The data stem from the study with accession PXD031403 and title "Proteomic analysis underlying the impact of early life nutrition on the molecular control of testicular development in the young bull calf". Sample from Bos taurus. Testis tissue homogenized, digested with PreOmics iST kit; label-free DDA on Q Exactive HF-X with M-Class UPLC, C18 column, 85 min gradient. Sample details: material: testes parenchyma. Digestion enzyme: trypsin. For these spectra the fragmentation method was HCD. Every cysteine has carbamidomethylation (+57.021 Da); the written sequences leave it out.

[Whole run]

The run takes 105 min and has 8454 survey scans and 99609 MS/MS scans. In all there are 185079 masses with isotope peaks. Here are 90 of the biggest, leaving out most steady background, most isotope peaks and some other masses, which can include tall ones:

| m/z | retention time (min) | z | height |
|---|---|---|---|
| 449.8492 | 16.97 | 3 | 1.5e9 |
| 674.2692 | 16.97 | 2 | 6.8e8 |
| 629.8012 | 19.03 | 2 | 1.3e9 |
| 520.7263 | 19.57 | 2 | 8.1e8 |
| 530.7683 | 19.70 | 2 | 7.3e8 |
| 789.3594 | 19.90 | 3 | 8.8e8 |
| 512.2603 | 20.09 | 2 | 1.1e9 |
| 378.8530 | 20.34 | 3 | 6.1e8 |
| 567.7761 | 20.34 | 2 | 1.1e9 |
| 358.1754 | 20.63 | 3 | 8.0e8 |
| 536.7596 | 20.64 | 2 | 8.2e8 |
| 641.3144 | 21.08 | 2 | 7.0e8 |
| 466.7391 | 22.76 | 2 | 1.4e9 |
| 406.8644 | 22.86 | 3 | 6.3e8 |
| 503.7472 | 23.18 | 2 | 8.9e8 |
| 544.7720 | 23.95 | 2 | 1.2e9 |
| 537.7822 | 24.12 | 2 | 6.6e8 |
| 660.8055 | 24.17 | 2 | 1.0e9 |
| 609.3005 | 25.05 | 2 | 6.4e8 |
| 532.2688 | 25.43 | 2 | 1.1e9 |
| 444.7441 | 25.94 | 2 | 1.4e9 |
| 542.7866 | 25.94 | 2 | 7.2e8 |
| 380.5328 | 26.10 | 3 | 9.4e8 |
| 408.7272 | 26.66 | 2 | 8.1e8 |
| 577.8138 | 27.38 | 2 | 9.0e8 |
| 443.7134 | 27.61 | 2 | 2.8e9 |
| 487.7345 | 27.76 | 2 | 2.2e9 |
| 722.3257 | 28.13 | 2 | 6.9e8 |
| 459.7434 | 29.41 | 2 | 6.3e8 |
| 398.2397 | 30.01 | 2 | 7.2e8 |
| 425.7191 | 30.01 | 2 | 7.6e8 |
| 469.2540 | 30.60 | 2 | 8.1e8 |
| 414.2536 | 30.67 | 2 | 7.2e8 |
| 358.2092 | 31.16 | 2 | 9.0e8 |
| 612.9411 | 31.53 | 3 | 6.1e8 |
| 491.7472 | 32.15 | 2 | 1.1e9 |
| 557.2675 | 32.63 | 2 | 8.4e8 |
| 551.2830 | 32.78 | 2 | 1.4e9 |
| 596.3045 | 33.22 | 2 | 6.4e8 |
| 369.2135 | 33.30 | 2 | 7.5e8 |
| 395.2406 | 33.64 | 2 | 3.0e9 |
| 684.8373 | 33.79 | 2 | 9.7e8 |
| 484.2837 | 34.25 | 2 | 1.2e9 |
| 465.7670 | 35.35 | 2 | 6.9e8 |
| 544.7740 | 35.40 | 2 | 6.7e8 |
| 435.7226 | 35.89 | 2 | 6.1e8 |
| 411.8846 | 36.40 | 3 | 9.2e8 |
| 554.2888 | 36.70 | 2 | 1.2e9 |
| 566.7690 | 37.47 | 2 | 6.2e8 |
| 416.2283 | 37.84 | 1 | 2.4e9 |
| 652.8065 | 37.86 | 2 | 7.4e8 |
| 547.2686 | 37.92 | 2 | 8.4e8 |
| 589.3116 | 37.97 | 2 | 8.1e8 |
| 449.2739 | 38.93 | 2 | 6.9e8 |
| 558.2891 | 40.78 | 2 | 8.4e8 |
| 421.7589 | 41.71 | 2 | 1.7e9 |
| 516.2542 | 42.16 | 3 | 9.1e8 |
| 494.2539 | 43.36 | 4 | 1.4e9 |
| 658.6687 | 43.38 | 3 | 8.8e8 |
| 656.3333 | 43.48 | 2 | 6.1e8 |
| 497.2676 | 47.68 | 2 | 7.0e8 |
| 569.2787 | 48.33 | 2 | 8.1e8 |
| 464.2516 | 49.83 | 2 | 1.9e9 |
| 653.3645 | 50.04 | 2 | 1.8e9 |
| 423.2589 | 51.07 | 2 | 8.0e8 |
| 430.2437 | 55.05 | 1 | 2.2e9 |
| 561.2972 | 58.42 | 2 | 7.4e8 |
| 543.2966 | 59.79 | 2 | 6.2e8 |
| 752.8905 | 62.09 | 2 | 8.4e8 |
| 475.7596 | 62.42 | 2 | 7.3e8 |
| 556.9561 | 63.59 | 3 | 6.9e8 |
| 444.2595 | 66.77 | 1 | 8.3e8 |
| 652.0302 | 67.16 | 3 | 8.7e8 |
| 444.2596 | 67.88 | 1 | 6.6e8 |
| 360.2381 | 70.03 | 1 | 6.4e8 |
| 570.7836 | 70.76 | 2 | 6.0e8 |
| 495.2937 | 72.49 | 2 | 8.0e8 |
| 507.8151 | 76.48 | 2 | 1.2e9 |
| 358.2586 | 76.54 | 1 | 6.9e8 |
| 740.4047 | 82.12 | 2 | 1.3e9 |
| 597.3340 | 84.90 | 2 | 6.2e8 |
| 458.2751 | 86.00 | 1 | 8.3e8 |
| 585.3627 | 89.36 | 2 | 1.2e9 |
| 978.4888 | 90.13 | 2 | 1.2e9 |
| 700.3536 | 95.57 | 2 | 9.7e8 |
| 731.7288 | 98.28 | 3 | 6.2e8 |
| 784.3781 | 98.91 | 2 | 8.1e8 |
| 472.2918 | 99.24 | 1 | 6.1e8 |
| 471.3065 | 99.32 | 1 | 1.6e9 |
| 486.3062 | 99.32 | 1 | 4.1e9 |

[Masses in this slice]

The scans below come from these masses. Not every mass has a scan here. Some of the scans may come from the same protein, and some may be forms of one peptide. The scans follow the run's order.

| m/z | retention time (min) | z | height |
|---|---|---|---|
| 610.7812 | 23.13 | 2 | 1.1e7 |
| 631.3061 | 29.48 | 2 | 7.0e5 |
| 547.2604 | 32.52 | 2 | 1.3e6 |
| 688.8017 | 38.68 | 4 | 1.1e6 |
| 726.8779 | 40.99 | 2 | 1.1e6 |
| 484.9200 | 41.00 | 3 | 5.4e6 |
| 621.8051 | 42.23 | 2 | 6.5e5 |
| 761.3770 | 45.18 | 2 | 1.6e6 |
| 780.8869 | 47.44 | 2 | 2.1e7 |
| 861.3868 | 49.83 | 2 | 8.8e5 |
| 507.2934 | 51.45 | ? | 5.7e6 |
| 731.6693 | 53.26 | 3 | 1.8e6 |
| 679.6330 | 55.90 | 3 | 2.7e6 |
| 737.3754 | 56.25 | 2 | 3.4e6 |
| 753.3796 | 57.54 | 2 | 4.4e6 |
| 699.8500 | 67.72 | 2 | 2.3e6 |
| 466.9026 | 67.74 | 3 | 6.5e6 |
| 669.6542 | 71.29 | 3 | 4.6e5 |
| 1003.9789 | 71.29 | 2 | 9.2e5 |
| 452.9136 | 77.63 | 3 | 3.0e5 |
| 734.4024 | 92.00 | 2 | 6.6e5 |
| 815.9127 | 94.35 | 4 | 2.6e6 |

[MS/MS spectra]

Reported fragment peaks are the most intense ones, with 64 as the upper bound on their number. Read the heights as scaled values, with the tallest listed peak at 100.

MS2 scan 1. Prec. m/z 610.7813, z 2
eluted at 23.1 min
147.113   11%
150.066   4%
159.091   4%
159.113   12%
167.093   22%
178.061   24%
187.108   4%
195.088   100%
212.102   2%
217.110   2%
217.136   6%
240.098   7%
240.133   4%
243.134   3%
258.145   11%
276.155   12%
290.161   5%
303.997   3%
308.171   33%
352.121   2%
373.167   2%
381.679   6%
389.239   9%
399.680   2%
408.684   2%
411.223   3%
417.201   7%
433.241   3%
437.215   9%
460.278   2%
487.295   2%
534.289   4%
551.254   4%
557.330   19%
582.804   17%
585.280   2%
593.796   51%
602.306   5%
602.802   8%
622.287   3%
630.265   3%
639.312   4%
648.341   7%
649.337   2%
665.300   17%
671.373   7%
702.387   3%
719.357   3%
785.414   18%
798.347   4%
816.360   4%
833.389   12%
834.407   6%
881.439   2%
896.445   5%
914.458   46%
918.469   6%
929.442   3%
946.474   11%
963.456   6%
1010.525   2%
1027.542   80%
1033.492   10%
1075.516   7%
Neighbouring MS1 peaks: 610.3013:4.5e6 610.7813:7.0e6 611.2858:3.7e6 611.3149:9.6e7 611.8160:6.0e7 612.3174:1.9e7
Peptide matches: {"EQEWNTTNAK": 0.90}
Protein: RAB7A interacting MON1-CCZ1 complex subunit 1 (RIMOC1, E1BBG4)
Assignments: 147.113 y1+, 159.091 W immonium, 240.098 b2-H2O+, 433.241 y4+, 534.289 y5+, 648.341 y6+, 834.407 y7+, 963.456 y8+
Probable co-eluting peptide: GHLENNPALEK (2+, m/z 611.31): 195.088 b2+, 276.155 y2+, 308.171 b3+, 389.239 y3+, 437.215 b4+, 460.278 y4+, 551.254 b5+, 557.330 y5+, 665.300 b6+, 671.373 y6+, 785.414 y7+, 833.389 b8+, 914.458 y8+, 946.474 b9+, 1027.542 y9+, 1075.516 b10+

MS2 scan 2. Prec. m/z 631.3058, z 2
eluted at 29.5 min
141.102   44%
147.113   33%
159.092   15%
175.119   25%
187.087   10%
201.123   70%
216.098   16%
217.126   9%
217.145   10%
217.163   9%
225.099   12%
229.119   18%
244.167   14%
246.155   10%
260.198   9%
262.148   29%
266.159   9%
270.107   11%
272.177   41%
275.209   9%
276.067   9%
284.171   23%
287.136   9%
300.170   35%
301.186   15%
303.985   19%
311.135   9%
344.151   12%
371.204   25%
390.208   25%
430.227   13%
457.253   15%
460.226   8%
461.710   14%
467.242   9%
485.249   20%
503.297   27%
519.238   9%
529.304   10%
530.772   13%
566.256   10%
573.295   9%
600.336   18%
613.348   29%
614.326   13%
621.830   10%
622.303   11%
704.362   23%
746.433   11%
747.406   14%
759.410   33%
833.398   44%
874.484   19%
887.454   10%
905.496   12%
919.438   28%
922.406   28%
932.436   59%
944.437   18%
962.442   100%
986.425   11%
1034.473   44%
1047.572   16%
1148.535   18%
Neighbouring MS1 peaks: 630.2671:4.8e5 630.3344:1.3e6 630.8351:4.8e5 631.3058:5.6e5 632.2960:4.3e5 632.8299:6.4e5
Peptide matches: {"IWEETEQQAK": 0.99}
Protein: Pseudouridylate synthase 1 homolog (PUS1, A0AAA9TQM8)
Assignments: 147.113 y1+, 159.092 W immonium, 201.123 y2-NH3+, 272.177 a2+, 300.170 b2+, 566.256 y9-NH3++, 622.303 parent-H2O++, 704.362 y6+, 833.398 y7+, 944.437 y8-H2O+, 962.442 y8+

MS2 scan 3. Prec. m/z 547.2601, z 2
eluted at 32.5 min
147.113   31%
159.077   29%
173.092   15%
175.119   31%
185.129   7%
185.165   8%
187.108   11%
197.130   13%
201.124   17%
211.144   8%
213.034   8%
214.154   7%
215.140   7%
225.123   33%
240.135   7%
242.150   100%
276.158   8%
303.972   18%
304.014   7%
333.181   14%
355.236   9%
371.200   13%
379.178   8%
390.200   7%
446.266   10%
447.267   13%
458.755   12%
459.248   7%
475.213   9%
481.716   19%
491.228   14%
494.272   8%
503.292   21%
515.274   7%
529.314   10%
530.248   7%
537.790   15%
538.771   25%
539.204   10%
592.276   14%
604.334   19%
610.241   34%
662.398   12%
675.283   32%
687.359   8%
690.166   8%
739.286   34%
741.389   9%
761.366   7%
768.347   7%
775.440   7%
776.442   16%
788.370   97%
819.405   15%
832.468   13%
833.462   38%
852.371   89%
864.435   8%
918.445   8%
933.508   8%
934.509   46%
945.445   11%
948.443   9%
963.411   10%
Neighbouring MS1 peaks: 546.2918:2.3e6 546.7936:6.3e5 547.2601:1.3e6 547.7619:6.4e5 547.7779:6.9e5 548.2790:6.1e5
Peptide matches: {"LQLEACGM(ox)R": 0.99}
Protein: Golgi phosphoprotein 3 (GOLPH3, Q1RMW9)
Assignments: 175.119 y1+, 214.154 a2+, 225.123 b2-NH3+, 242.150 b2+, 355.236 b3+, 379.178 y3+, 481.716 y8-H2O++, 539.204 y4+, 610.241 y5+, 675.283 y6-CH4SO+, 739.286 y6+, 788.370 y7-CH4SO+, 852.371 y7+, 963.411 y8-NH3+

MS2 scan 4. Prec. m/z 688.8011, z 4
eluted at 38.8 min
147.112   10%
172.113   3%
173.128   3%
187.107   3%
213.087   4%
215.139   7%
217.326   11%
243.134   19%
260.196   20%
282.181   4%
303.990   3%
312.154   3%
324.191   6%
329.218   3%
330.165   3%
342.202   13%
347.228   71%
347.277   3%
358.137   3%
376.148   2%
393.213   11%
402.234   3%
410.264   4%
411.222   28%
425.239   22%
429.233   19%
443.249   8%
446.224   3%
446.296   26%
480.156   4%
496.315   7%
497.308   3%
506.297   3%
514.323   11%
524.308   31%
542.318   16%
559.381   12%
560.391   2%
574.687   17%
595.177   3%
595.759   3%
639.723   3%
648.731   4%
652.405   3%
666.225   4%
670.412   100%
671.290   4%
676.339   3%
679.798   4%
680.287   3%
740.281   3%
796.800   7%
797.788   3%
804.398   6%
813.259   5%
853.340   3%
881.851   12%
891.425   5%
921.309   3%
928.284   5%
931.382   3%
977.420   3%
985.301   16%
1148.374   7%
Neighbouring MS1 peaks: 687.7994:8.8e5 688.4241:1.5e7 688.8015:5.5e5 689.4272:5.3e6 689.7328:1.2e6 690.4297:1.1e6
Peptide matches: {"HCADQQPENHEMDIGVSGASYAAHK": 0.90}
Protein: RAB7A interacting MON1-CCZ1 complex subunit 1 (RIMOC1, E1BBG4)
Assignments: 147.112 y1+, 330.165 y6-NH3++, 446.224 y9++, 676.339 y6+, 740.281 b6+, 796.800 b13++, 804.398 y8+, 853.340 b14++, 881.851 b15++, 891.425 y9+, 931.382 b16++

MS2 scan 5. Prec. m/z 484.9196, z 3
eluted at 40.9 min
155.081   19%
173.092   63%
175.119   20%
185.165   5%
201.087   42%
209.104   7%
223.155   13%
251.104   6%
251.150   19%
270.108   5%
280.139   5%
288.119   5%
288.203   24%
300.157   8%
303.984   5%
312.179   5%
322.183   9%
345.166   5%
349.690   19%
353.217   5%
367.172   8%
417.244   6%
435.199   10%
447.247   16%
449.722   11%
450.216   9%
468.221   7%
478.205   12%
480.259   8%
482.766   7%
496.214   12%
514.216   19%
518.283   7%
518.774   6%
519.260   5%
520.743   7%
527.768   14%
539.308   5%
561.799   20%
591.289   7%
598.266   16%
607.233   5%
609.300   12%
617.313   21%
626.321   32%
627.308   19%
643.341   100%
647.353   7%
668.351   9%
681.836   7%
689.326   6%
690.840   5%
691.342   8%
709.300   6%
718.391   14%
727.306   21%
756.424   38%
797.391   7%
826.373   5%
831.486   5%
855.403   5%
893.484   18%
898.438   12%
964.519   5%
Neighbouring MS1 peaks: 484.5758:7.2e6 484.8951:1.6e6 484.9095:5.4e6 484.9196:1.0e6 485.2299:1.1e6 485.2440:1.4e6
Peptide matches: {"EGVIGVTEEQVHR": 0.90}
Protein: Sad1 and UNC84 domain containing 2 (SUN2, F6PTU3)
Assignments: 175.119 y1+, 312.179 y2+, 449.722 y7++, 519.260 y9-NH3++, 527.768 y9++, 539.308 y4+, 668.351 y5+, 797.391 y6+, 898.438 y7+
Probable co-eluting peptide: AEESAAHLPEEIR (3+, m/z 484.58): 201.087 b2+, 288.203 y2+, 417.244 y3+, 643.341 y5+, 756.424 y6+, 893.484 y7+, 964.519 y8+

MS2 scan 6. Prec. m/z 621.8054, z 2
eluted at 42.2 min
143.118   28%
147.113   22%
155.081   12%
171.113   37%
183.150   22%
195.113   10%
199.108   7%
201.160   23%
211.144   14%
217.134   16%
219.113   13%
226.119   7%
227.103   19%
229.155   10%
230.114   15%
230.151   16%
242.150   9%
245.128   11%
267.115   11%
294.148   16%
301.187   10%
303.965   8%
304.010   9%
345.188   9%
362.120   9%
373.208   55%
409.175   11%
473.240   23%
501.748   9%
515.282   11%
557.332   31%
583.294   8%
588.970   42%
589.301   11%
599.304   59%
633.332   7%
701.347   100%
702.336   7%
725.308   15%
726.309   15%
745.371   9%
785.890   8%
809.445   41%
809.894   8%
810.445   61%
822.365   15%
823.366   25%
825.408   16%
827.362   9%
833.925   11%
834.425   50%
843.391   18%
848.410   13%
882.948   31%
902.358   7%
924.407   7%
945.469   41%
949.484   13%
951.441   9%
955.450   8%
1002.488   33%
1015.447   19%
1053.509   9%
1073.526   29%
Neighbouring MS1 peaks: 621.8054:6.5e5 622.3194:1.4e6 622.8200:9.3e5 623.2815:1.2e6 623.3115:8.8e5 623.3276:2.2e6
Peptide matches: {"GITQSALDYM(ox)K": 0.90}
Protein: Ubiquitin protein ligase E3 component n-recognin 4 (UBR4, A0AAA9TU63)
Assignments: 143.118 a2+, 147.113 y1+, 171.113 b2+, 230.151 y2-CH4SO+, 294.148 y2+, 843.391 y7+
Probable co-eluting peptide: VAAGPFPSTDGPK (2+, m/z 622.32): 242.150 b3+, 301.187 y3+, 701.347 y7+, 848.410 y8+, 945.469 y9+, 1002.488 y10+, 1073.526 y11+

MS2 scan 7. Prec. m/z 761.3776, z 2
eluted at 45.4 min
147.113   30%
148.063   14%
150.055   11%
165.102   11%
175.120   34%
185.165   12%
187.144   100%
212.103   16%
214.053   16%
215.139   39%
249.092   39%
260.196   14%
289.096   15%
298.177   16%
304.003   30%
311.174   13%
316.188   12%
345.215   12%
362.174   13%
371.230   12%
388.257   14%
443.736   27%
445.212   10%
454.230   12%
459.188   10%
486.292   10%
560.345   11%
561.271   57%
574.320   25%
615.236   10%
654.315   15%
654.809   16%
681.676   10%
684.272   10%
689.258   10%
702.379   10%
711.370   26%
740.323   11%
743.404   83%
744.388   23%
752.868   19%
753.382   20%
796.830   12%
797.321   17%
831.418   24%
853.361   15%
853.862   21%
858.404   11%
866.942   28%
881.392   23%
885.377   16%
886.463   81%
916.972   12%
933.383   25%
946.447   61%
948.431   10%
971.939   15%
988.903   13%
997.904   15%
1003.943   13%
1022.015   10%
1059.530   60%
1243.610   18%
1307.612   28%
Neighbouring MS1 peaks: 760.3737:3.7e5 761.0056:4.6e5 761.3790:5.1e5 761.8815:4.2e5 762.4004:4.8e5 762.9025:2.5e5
Peptide matches: {"TITM(ox)LDEQGEQLK": 0.99}
Protein: Synaptosomal-associated protein (SNAP23, A0ABZ3NNG4)
Assignments: 147.113 y1+, 187.144 a2+, 215.139 b2+, 260.196 y2+, 298.177 b3-H2O+, 316.188 b3+, 362.174 internal-ITM(ox), 371.230 y3-NH3+, 388.257 y3+, 445.212 b4-H2O+, 574.320 y5+, 654.315 y11++, 702.379 y6+, 752.868 parent-NH3++, 831.418 y7+, 946.447 y8+, 948.431 b8+, 1059.530 y9+, 1243.610 y11-CH4SO+, 1307.612 y11+

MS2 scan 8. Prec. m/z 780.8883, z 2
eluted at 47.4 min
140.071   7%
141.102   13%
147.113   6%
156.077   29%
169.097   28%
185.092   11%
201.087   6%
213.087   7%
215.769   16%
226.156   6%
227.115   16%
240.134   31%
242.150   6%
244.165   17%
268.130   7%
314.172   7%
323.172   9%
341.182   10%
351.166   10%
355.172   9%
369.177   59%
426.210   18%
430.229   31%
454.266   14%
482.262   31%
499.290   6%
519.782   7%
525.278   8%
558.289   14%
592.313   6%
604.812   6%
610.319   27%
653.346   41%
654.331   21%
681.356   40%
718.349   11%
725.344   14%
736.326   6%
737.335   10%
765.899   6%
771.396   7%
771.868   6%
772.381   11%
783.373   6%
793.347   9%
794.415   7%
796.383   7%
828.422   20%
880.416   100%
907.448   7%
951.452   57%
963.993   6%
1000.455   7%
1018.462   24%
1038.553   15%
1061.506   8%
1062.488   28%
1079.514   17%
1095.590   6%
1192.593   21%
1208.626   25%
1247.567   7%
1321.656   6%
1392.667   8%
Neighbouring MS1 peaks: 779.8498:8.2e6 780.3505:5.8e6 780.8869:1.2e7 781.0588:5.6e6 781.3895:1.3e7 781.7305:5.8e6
Peptide matches: {"PAAELQAPEEVAQAH": 0.99}
Protein: Pyridoxal phosphate homeostasis protein (PLPBP, Q3T0G5)
Assignments: 141.102 a2+, 156.077 y1+, 169.097 b2+, 201.087 internal-AE, 227.115 y2+, 240.134 b3+, 242.150 internal-LQ, 314.172 internal-AEL, 341.182 a4+, 351.166 b4-H2O+, 355.172 y3+, 369.177 b4+, 426.210 y4+, 454.266 a5+, 482.262 b5+, 525.278 y5+, 592.313 b6-H2O+, 610.319 b6+, 681.356 b7+, 772.381 parent-NH3++, 880.416 y8+, 907.448 b9+, 951.452 y9+, 1061.506 y10-H2O+, 1062.488 y10-NH3+, 1079.514 y10+, 1192.593 y11+, 1392.667 y13+

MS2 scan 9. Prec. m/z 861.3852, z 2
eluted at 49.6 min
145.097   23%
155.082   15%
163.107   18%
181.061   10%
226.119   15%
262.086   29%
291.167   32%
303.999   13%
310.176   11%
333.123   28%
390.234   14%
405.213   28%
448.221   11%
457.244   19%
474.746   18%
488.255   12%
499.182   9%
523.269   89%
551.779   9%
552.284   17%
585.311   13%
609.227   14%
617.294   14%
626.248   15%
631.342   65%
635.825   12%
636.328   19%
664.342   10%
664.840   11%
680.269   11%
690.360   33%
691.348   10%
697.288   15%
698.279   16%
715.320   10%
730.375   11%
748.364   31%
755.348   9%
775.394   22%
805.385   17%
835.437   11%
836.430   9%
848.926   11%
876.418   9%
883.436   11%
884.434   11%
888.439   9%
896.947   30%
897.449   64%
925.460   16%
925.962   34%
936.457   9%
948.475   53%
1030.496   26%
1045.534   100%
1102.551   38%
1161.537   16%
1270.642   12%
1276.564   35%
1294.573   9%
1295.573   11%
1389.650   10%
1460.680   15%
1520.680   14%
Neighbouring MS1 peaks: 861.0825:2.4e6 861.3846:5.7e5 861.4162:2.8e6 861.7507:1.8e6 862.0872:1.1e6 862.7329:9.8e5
Peptide matches: {"NM(ox)ALDMGNEIEAQNR": 0.90}
Protein: Synaptosomal-associated protein (SNAP23, A0ABZ3NNG4)
Assignments: 262.086 b2+, 333.123 b3+, 488.255 y4+, 617.294 y5+, 730.375 y6+, 1030.496 y9+, 1161.537 y10+, 1276.564 y11+, 1389.650 y12+, 1460.680 y13+

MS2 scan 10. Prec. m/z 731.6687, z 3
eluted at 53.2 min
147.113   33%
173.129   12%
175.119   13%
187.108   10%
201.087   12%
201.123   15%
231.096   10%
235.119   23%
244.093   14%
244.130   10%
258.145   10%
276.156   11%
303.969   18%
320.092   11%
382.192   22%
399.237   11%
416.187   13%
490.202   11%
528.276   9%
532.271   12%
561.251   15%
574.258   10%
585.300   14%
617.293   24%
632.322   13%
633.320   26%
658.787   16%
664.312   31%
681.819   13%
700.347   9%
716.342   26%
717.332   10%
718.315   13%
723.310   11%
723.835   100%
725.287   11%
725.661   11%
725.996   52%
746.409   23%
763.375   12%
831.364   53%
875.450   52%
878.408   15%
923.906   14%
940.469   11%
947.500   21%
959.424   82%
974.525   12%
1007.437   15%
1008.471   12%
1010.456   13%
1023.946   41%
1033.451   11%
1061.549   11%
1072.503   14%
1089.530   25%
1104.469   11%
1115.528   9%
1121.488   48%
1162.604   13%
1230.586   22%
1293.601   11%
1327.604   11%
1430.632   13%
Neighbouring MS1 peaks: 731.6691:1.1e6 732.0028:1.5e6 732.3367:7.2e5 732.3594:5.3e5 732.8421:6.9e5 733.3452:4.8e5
Peptide matches: {"RIEEGMDQINEDMREAEK": 0.99}
Protein: Synaptosomal-associated protein (SNAP23, A0ABZ3NNG4)
Assignments: 147.113 y1+, 201.087 internal-EA, 244.093 internal-DQ, 258.145 y2-H2O+, 276.156 y2+, 382.192 y6++, 399.237 b3+, 416.187 b7++, 528.276 b4+, 561.251 y9++, 585.300 b5+, 681.819 y11++, 716.342 b6+, 725.661 parent-H2O+++, 725.996 parent-NH3+++, 763.375 y6+, 831.364 b7+, 878.408 y7+, 923.906 b15++, 959.424 b8+, 1007.437 y8+, 1023.946 b17++, 1072.503 b9+, 1104.469 y9-NH3+, 1121.488 y9+, 1430.632 b12+

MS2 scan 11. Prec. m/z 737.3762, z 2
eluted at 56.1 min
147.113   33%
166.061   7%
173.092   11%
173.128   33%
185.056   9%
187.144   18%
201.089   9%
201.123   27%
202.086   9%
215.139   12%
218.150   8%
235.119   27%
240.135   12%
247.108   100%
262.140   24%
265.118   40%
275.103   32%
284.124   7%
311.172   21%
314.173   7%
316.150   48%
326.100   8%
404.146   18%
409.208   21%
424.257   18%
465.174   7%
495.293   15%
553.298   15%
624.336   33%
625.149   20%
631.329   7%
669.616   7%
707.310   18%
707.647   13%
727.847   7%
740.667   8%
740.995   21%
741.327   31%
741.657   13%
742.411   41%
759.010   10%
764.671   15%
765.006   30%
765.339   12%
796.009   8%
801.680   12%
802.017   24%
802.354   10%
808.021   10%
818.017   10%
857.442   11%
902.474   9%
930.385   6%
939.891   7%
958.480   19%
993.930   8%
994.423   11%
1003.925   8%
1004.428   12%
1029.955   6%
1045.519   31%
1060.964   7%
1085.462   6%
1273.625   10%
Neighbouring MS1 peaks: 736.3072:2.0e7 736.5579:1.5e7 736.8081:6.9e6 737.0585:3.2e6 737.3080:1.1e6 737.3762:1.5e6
Peptide matches: {"SLDLSTDPNLAAEK": 0.99}
Protein: Angiotensinogen (AGT, P01017)
Assignments: 147.113 y1+, 173.128 a2+, 201.123 b2+, 316.150 b3+, 742.411 y7+, 857.442 y8+, 958.480 y9+, 1045.519 y10+, 1273.625 y12+

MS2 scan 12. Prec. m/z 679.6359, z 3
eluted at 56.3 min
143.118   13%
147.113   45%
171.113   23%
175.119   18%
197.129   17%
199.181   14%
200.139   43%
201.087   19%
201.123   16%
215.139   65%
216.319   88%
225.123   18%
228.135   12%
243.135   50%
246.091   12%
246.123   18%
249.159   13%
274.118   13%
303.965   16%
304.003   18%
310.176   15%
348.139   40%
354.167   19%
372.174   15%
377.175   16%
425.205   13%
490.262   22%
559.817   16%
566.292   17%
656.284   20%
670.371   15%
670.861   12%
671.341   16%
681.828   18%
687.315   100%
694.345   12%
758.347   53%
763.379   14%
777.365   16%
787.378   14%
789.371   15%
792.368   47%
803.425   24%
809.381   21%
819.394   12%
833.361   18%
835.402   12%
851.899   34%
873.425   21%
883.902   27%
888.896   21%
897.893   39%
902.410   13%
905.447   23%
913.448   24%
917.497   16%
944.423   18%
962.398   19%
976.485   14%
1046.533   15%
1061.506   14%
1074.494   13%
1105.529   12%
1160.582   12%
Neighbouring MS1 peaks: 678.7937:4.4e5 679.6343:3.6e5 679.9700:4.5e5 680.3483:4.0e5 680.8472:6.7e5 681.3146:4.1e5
Compared with scan 10, this peptide measures about 156.10 Da lighter. The peaks in common include scan 10's y1+, y6+ and y11++. Moved by the same mass: that scan's b3+ to 243.135 (b2+ here), b4+ to 372.174 (b3+ here).
Peptide matches: {"IEEGMDQINEDMREAEK": 0.75}
Protein: Synaptosomal-associated protein (SNAP23, A0ABZ3NNG4), if the peptide is right
Assignments: 147.113 y1+, 215.139 a2+, 225.123 b2-H2O+, 243.135 b2+, 354.167 b3-H2O+, 372.174 b3+, 681.828 y11++, 763.379 y6+, 833.361 y14++, 888.896 y15-H2O++, 897.893 y15++, 962.398 y16++

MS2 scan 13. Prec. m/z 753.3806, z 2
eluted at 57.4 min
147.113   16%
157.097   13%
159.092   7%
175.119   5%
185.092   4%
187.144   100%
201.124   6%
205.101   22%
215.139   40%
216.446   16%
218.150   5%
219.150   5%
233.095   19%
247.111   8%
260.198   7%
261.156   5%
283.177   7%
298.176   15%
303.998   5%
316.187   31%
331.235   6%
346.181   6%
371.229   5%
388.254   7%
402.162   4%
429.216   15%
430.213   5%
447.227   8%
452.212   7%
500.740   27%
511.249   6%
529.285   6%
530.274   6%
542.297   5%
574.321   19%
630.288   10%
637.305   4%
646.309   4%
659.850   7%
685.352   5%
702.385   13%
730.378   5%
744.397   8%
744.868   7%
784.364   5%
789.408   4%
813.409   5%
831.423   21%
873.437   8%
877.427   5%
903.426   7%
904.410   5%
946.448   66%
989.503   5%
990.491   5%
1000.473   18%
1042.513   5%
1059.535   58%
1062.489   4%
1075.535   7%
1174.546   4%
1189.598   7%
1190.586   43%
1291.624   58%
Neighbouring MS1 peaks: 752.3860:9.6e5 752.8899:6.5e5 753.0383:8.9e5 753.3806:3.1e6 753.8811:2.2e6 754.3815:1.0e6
Compared with scan 7, the neutral mass is about 15.99 Da lighter. Recurring here: scan 7's y1+, y2+, y3+, y5+, y6+, y7+, y8+ and y9+. Shifted by that mass, divided by the ion's charge: that scan's y11+ to 1291.624, y11++ to 646.309.
Peptide matches: {"TITMLDEQGEQLK": 0.99}
Protein: Synaptosomal-associated protein (SNAP23, A0ABZ3NNG4)
Assignments: 147.113 y1+, 187.144 a2+, 205.101 internal-TM-CO, 215.139 b2+, 233.095 internal-TM, 260.198 y2+, 298.176 b3-H2O+, 316.187 b3+, 346.181 internal-ITM, 371.229 y3-NH3+, 388.254 y3+, 429.216 b4-H2O+, 447.227 b4+, 530.274 y9++, 542.297 b5-H2O+, 574.321 y5+, 637.305 y11-H2O++, 646.309 y11++, 685.352 y6-NH3+, 702.385 y6+, 744.868 parent-NH3++, 813.409 y7-H2O+, 831.423 y7+, 946.448 y8+, 1042.513 y9-NH3+, 1059.535 y9+, 1291.624 y11+

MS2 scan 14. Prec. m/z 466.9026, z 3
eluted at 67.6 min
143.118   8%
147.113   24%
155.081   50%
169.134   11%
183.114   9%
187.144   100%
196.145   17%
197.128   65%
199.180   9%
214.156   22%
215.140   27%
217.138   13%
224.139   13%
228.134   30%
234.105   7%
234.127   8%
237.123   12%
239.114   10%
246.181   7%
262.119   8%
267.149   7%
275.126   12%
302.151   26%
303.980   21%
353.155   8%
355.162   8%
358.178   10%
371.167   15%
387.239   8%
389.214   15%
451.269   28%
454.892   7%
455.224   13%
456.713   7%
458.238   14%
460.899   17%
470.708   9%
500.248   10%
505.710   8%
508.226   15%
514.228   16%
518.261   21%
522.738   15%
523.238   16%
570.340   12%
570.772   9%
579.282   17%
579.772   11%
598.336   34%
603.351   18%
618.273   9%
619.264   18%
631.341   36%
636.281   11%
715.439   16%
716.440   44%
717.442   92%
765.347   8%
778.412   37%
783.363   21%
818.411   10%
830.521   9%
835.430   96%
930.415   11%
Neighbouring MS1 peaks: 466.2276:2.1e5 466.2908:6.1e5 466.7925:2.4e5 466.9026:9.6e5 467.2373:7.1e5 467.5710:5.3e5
Peptide matches: {"QILNFFQHHTN": 0.99}
Protein: RAB7A interacting MON1-CCZ1 complex subunit 1 (RIMOC1, E1BBG4)
Assignments: 214.156 a2+, 224.139 b2-H2O+, 234.105 y2+, 353.155 y3-H2O+, 371.167 y3+, 451.269 b4-H2O+, 456.713 y7-H2O++, 460.899 parent-H2O+++, 508.226 y4+, 514.228 y8-NH3++, 522.738 y8++, 523.238 y8++ 13C, 570.772 y9-NH3++, 579.282 y9++, 598.336 b5-H2O+, 618.273 y5-H2O+, 619.264 y5-NH3+, 636.281 y5+, 765.347 y6-H2O+, 783.363 y6+, 930.415 y7+

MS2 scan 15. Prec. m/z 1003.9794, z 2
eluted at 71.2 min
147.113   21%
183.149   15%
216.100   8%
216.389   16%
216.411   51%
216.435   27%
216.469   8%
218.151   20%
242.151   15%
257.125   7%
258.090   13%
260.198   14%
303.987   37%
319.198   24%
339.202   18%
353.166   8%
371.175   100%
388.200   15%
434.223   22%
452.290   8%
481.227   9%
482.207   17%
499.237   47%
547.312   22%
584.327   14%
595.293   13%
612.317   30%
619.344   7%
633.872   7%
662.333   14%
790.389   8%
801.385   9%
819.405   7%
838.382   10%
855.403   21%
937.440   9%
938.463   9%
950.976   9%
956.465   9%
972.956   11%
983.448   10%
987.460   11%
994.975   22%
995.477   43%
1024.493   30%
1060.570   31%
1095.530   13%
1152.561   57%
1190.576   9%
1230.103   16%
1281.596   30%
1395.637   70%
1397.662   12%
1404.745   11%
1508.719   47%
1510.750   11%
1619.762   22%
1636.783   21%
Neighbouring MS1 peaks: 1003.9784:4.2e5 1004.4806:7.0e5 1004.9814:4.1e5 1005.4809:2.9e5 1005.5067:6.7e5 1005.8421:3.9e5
Peptide matches: {"CPIQLNEGASFQDLDTAK": 0.99}
Protein: RAB7A interacting MON1-CCZ1 complex subunit 1 (RIMOC1, E1BBG4)
Assignments: 147.113 y1+, 218.151 y2+, 242.151 internal-IQ, 258.090 b2+, 319.198 y3+, 339.202 internal-PIQ, 353.166 b3-H2O+, 371.175 b3+, 434.223 y4+, 452.290 internal-PIQL, 481.227 b4-H2O+, 482.207 b4-NH3+, 499.237 b4+, 547.312 y5+, 584.327 a5+, 595.293 b5-NH3+, 612.317 b5+, 662.333 y6+, 790.389 y7+, 838.382 b7-NH3+, 855.403 b7+, 983.448 b9+, 994.975 parent-H2O++, 995.477 parent-NH3++, 1024.493 y9+, 1095.530 y10+, 1152.561 y11+, 1281.596 y12+, 1395.637 y13+, 1508.719 y14+, 1619.762 y15-NH3+, 1636.783 y15+

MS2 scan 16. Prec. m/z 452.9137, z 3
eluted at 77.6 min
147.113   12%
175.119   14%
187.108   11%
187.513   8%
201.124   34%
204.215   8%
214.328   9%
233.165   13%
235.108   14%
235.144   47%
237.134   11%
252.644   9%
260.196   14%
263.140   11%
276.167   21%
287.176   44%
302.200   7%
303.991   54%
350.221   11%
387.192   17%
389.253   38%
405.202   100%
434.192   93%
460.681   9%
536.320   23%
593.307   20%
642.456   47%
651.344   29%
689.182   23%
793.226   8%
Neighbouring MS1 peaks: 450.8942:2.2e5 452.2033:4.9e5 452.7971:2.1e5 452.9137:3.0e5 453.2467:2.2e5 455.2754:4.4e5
Peptide matches: {"VHIADGLDFITR": 0.99}
Protein: eEF1A lysine and N-terminal methyltransferase (METTL13, A5PK19)
Assignments: 175.119 y1+, 237.134 b2+, 276.167 y2+, 350.221 b3+, 389.253 y3+, 536.320 y4+, 593.307 b6+, 651.344 y5+

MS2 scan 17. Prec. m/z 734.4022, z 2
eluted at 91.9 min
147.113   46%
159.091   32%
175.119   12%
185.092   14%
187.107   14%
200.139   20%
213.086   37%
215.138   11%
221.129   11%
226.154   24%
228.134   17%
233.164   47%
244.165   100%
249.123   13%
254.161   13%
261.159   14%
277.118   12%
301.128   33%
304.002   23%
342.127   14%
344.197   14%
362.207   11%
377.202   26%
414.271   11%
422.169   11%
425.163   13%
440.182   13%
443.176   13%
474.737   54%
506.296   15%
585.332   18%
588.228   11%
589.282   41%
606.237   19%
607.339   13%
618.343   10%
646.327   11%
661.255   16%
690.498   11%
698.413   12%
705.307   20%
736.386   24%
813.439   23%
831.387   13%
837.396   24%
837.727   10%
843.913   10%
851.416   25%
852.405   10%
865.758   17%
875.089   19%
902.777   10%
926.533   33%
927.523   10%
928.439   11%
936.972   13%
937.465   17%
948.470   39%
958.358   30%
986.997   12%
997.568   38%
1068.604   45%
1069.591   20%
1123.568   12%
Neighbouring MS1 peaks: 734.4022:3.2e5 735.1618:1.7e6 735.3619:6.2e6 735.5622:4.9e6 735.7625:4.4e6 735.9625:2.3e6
Peptide matches: {"GGWVAALDLGNGPIK": 0.95}
Protein: Bcl-2 homologous antagonist/killer (BAK1, Q05KI7)
Assignments: 147.113 y1+, 159.091 W immonium, 301.128 b3+, 414.271 y4+, 585.332 y6+, 698.413 y7+, 813.439 y8+, 926.533 y9+, 997.568 y10+, 1068.604 y11+

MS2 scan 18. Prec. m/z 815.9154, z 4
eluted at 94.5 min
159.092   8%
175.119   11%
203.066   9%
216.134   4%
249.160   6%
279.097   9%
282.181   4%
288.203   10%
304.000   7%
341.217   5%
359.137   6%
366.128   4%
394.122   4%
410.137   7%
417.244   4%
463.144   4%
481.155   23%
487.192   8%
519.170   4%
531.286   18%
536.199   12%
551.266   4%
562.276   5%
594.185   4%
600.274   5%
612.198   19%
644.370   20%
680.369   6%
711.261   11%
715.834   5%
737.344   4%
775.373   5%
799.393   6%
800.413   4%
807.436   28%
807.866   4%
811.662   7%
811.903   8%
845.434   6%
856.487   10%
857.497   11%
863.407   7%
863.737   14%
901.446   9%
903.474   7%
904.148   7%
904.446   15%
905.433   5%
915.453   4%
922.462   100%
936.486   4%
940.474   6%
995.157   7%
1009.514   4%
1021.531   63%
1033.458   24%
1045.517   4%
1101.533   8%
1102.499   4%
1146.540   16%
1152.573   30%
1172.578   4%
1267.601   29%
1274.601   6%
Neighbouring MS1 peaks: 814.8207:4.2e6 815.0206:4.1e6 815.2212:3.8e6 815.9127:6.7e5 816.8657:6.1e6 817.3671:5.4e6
Peptide matches: {"RVEELGDLAQAHIQQLSEAAGEDDHFLIR": 0.90}
Protein: RAB7A interacting MON1-CCZ1 complex subunit 1 (RIMOC1, E1BBG4)
Assignments: 175.119 y1+, 288.203 y2+, 551.266 y9++, 799.393 b7+, 811.662 parent-NH3++++, 915.453 y7+, 936.486 b17-NH3++, 1009.514 b18++, 1101.533 y9+, 1172.578 y10+
Probable co-eluting peptide: SDYDMVDYLNELR (2+, m/z 816.87): 203.066 b2+, 366.128 b3+, 417.244 y3+, 481.155 b4+, 531.286 y4+, 612.198 b5+, 644.370 y5+, 711.261 b6+, 807.436 y6+, 922.462 y7+, 1021.531 y8+, 1152.573 y9+, 1267.601 y10+

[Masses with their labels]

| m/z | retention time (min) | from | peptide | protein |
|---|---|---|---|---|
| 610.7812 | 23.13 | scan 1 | EQEWNTTNAK | RIMOC1 |
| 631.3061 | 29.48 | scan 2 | IWEETEQQAK | PUS1 |
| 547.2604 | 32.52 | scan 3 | LQLEACGM(ox)R | GOLPH3 |
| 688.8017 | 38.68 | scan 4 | HCADQQPENHEMDIGVSGASYAAHK | RIMOC1 |
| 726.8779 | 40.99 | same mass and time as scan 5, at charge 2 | EGVIGVTEEQVHR | SUN2 |
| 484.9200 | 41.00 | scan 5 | EGVIGVTEEQVHR | SUN2 |
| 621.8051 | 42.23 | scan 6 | GITQSALDYM(ox)K | UBR4 |
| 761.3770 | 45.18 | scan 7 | TITM(ox)LDEQGEQLK | SNAP23 |
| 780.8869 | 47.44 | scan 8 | PAAELQAPEEVAQAH | PLPBP |
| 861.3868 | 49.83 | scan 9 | NM(ox)ALDMGNEIEAQNR | SNAP23 |
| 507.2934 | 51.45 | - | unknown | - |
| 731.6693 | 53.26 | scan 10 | RIEEGMDQINEDMREAEK | SNAP23 |
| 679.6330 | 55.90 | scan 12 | IEEGMDQINEDMREAEK (uncertain) | SNAP23, if the peptide is right |
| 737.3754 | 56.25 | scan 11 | SLDLSTDPNLAAEK | AGT |
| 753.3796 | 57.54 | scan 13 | TITMLDEQGEQLK | SNAP23 |
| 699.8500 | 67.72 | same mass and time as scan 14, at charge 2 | QILNFFQHHTN | RIMOC1 |
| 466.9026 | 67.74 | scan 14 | QILNFFQHHTN | RIMOC1 |
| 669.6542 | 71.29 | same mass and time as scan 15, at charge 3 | CPIQLNEGASFQDLDTAK | RIMOC1 |
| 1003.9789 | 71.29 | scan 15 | CPIQLNEGASFQDLDTAK | RIMOC1 |
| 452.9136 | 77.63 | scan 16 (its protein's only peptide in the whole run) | VHIADGLDFITR | METTL13 (rests on one peptide) |
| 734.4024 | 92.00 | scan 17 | GGWVAALDLGNGPIK | BAK1 |
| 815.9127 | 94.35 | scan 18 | RVEELGDLAQAHIQQLSEAAGEDDHFLIR | RIMOC1 |

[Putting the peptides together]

- Scans 1, 4, 14, 15 and 18: 5 peptides of RAB7A interacting MON1-CCZ1 complex subunit 1 (RIMOC1, E1BBG4). These scans cover residues 11-39, 178-195, 223-247 and 273-293 of its 293 residues.
- Scans 7, 9, 10 and 13: 3 peptides of Synaptosomal-associated protein (SNAP23, A0ABZ3NNG4). These scans cover residues 41-71 and 179-193 of its 222 residues. Scan 12 may belong here too.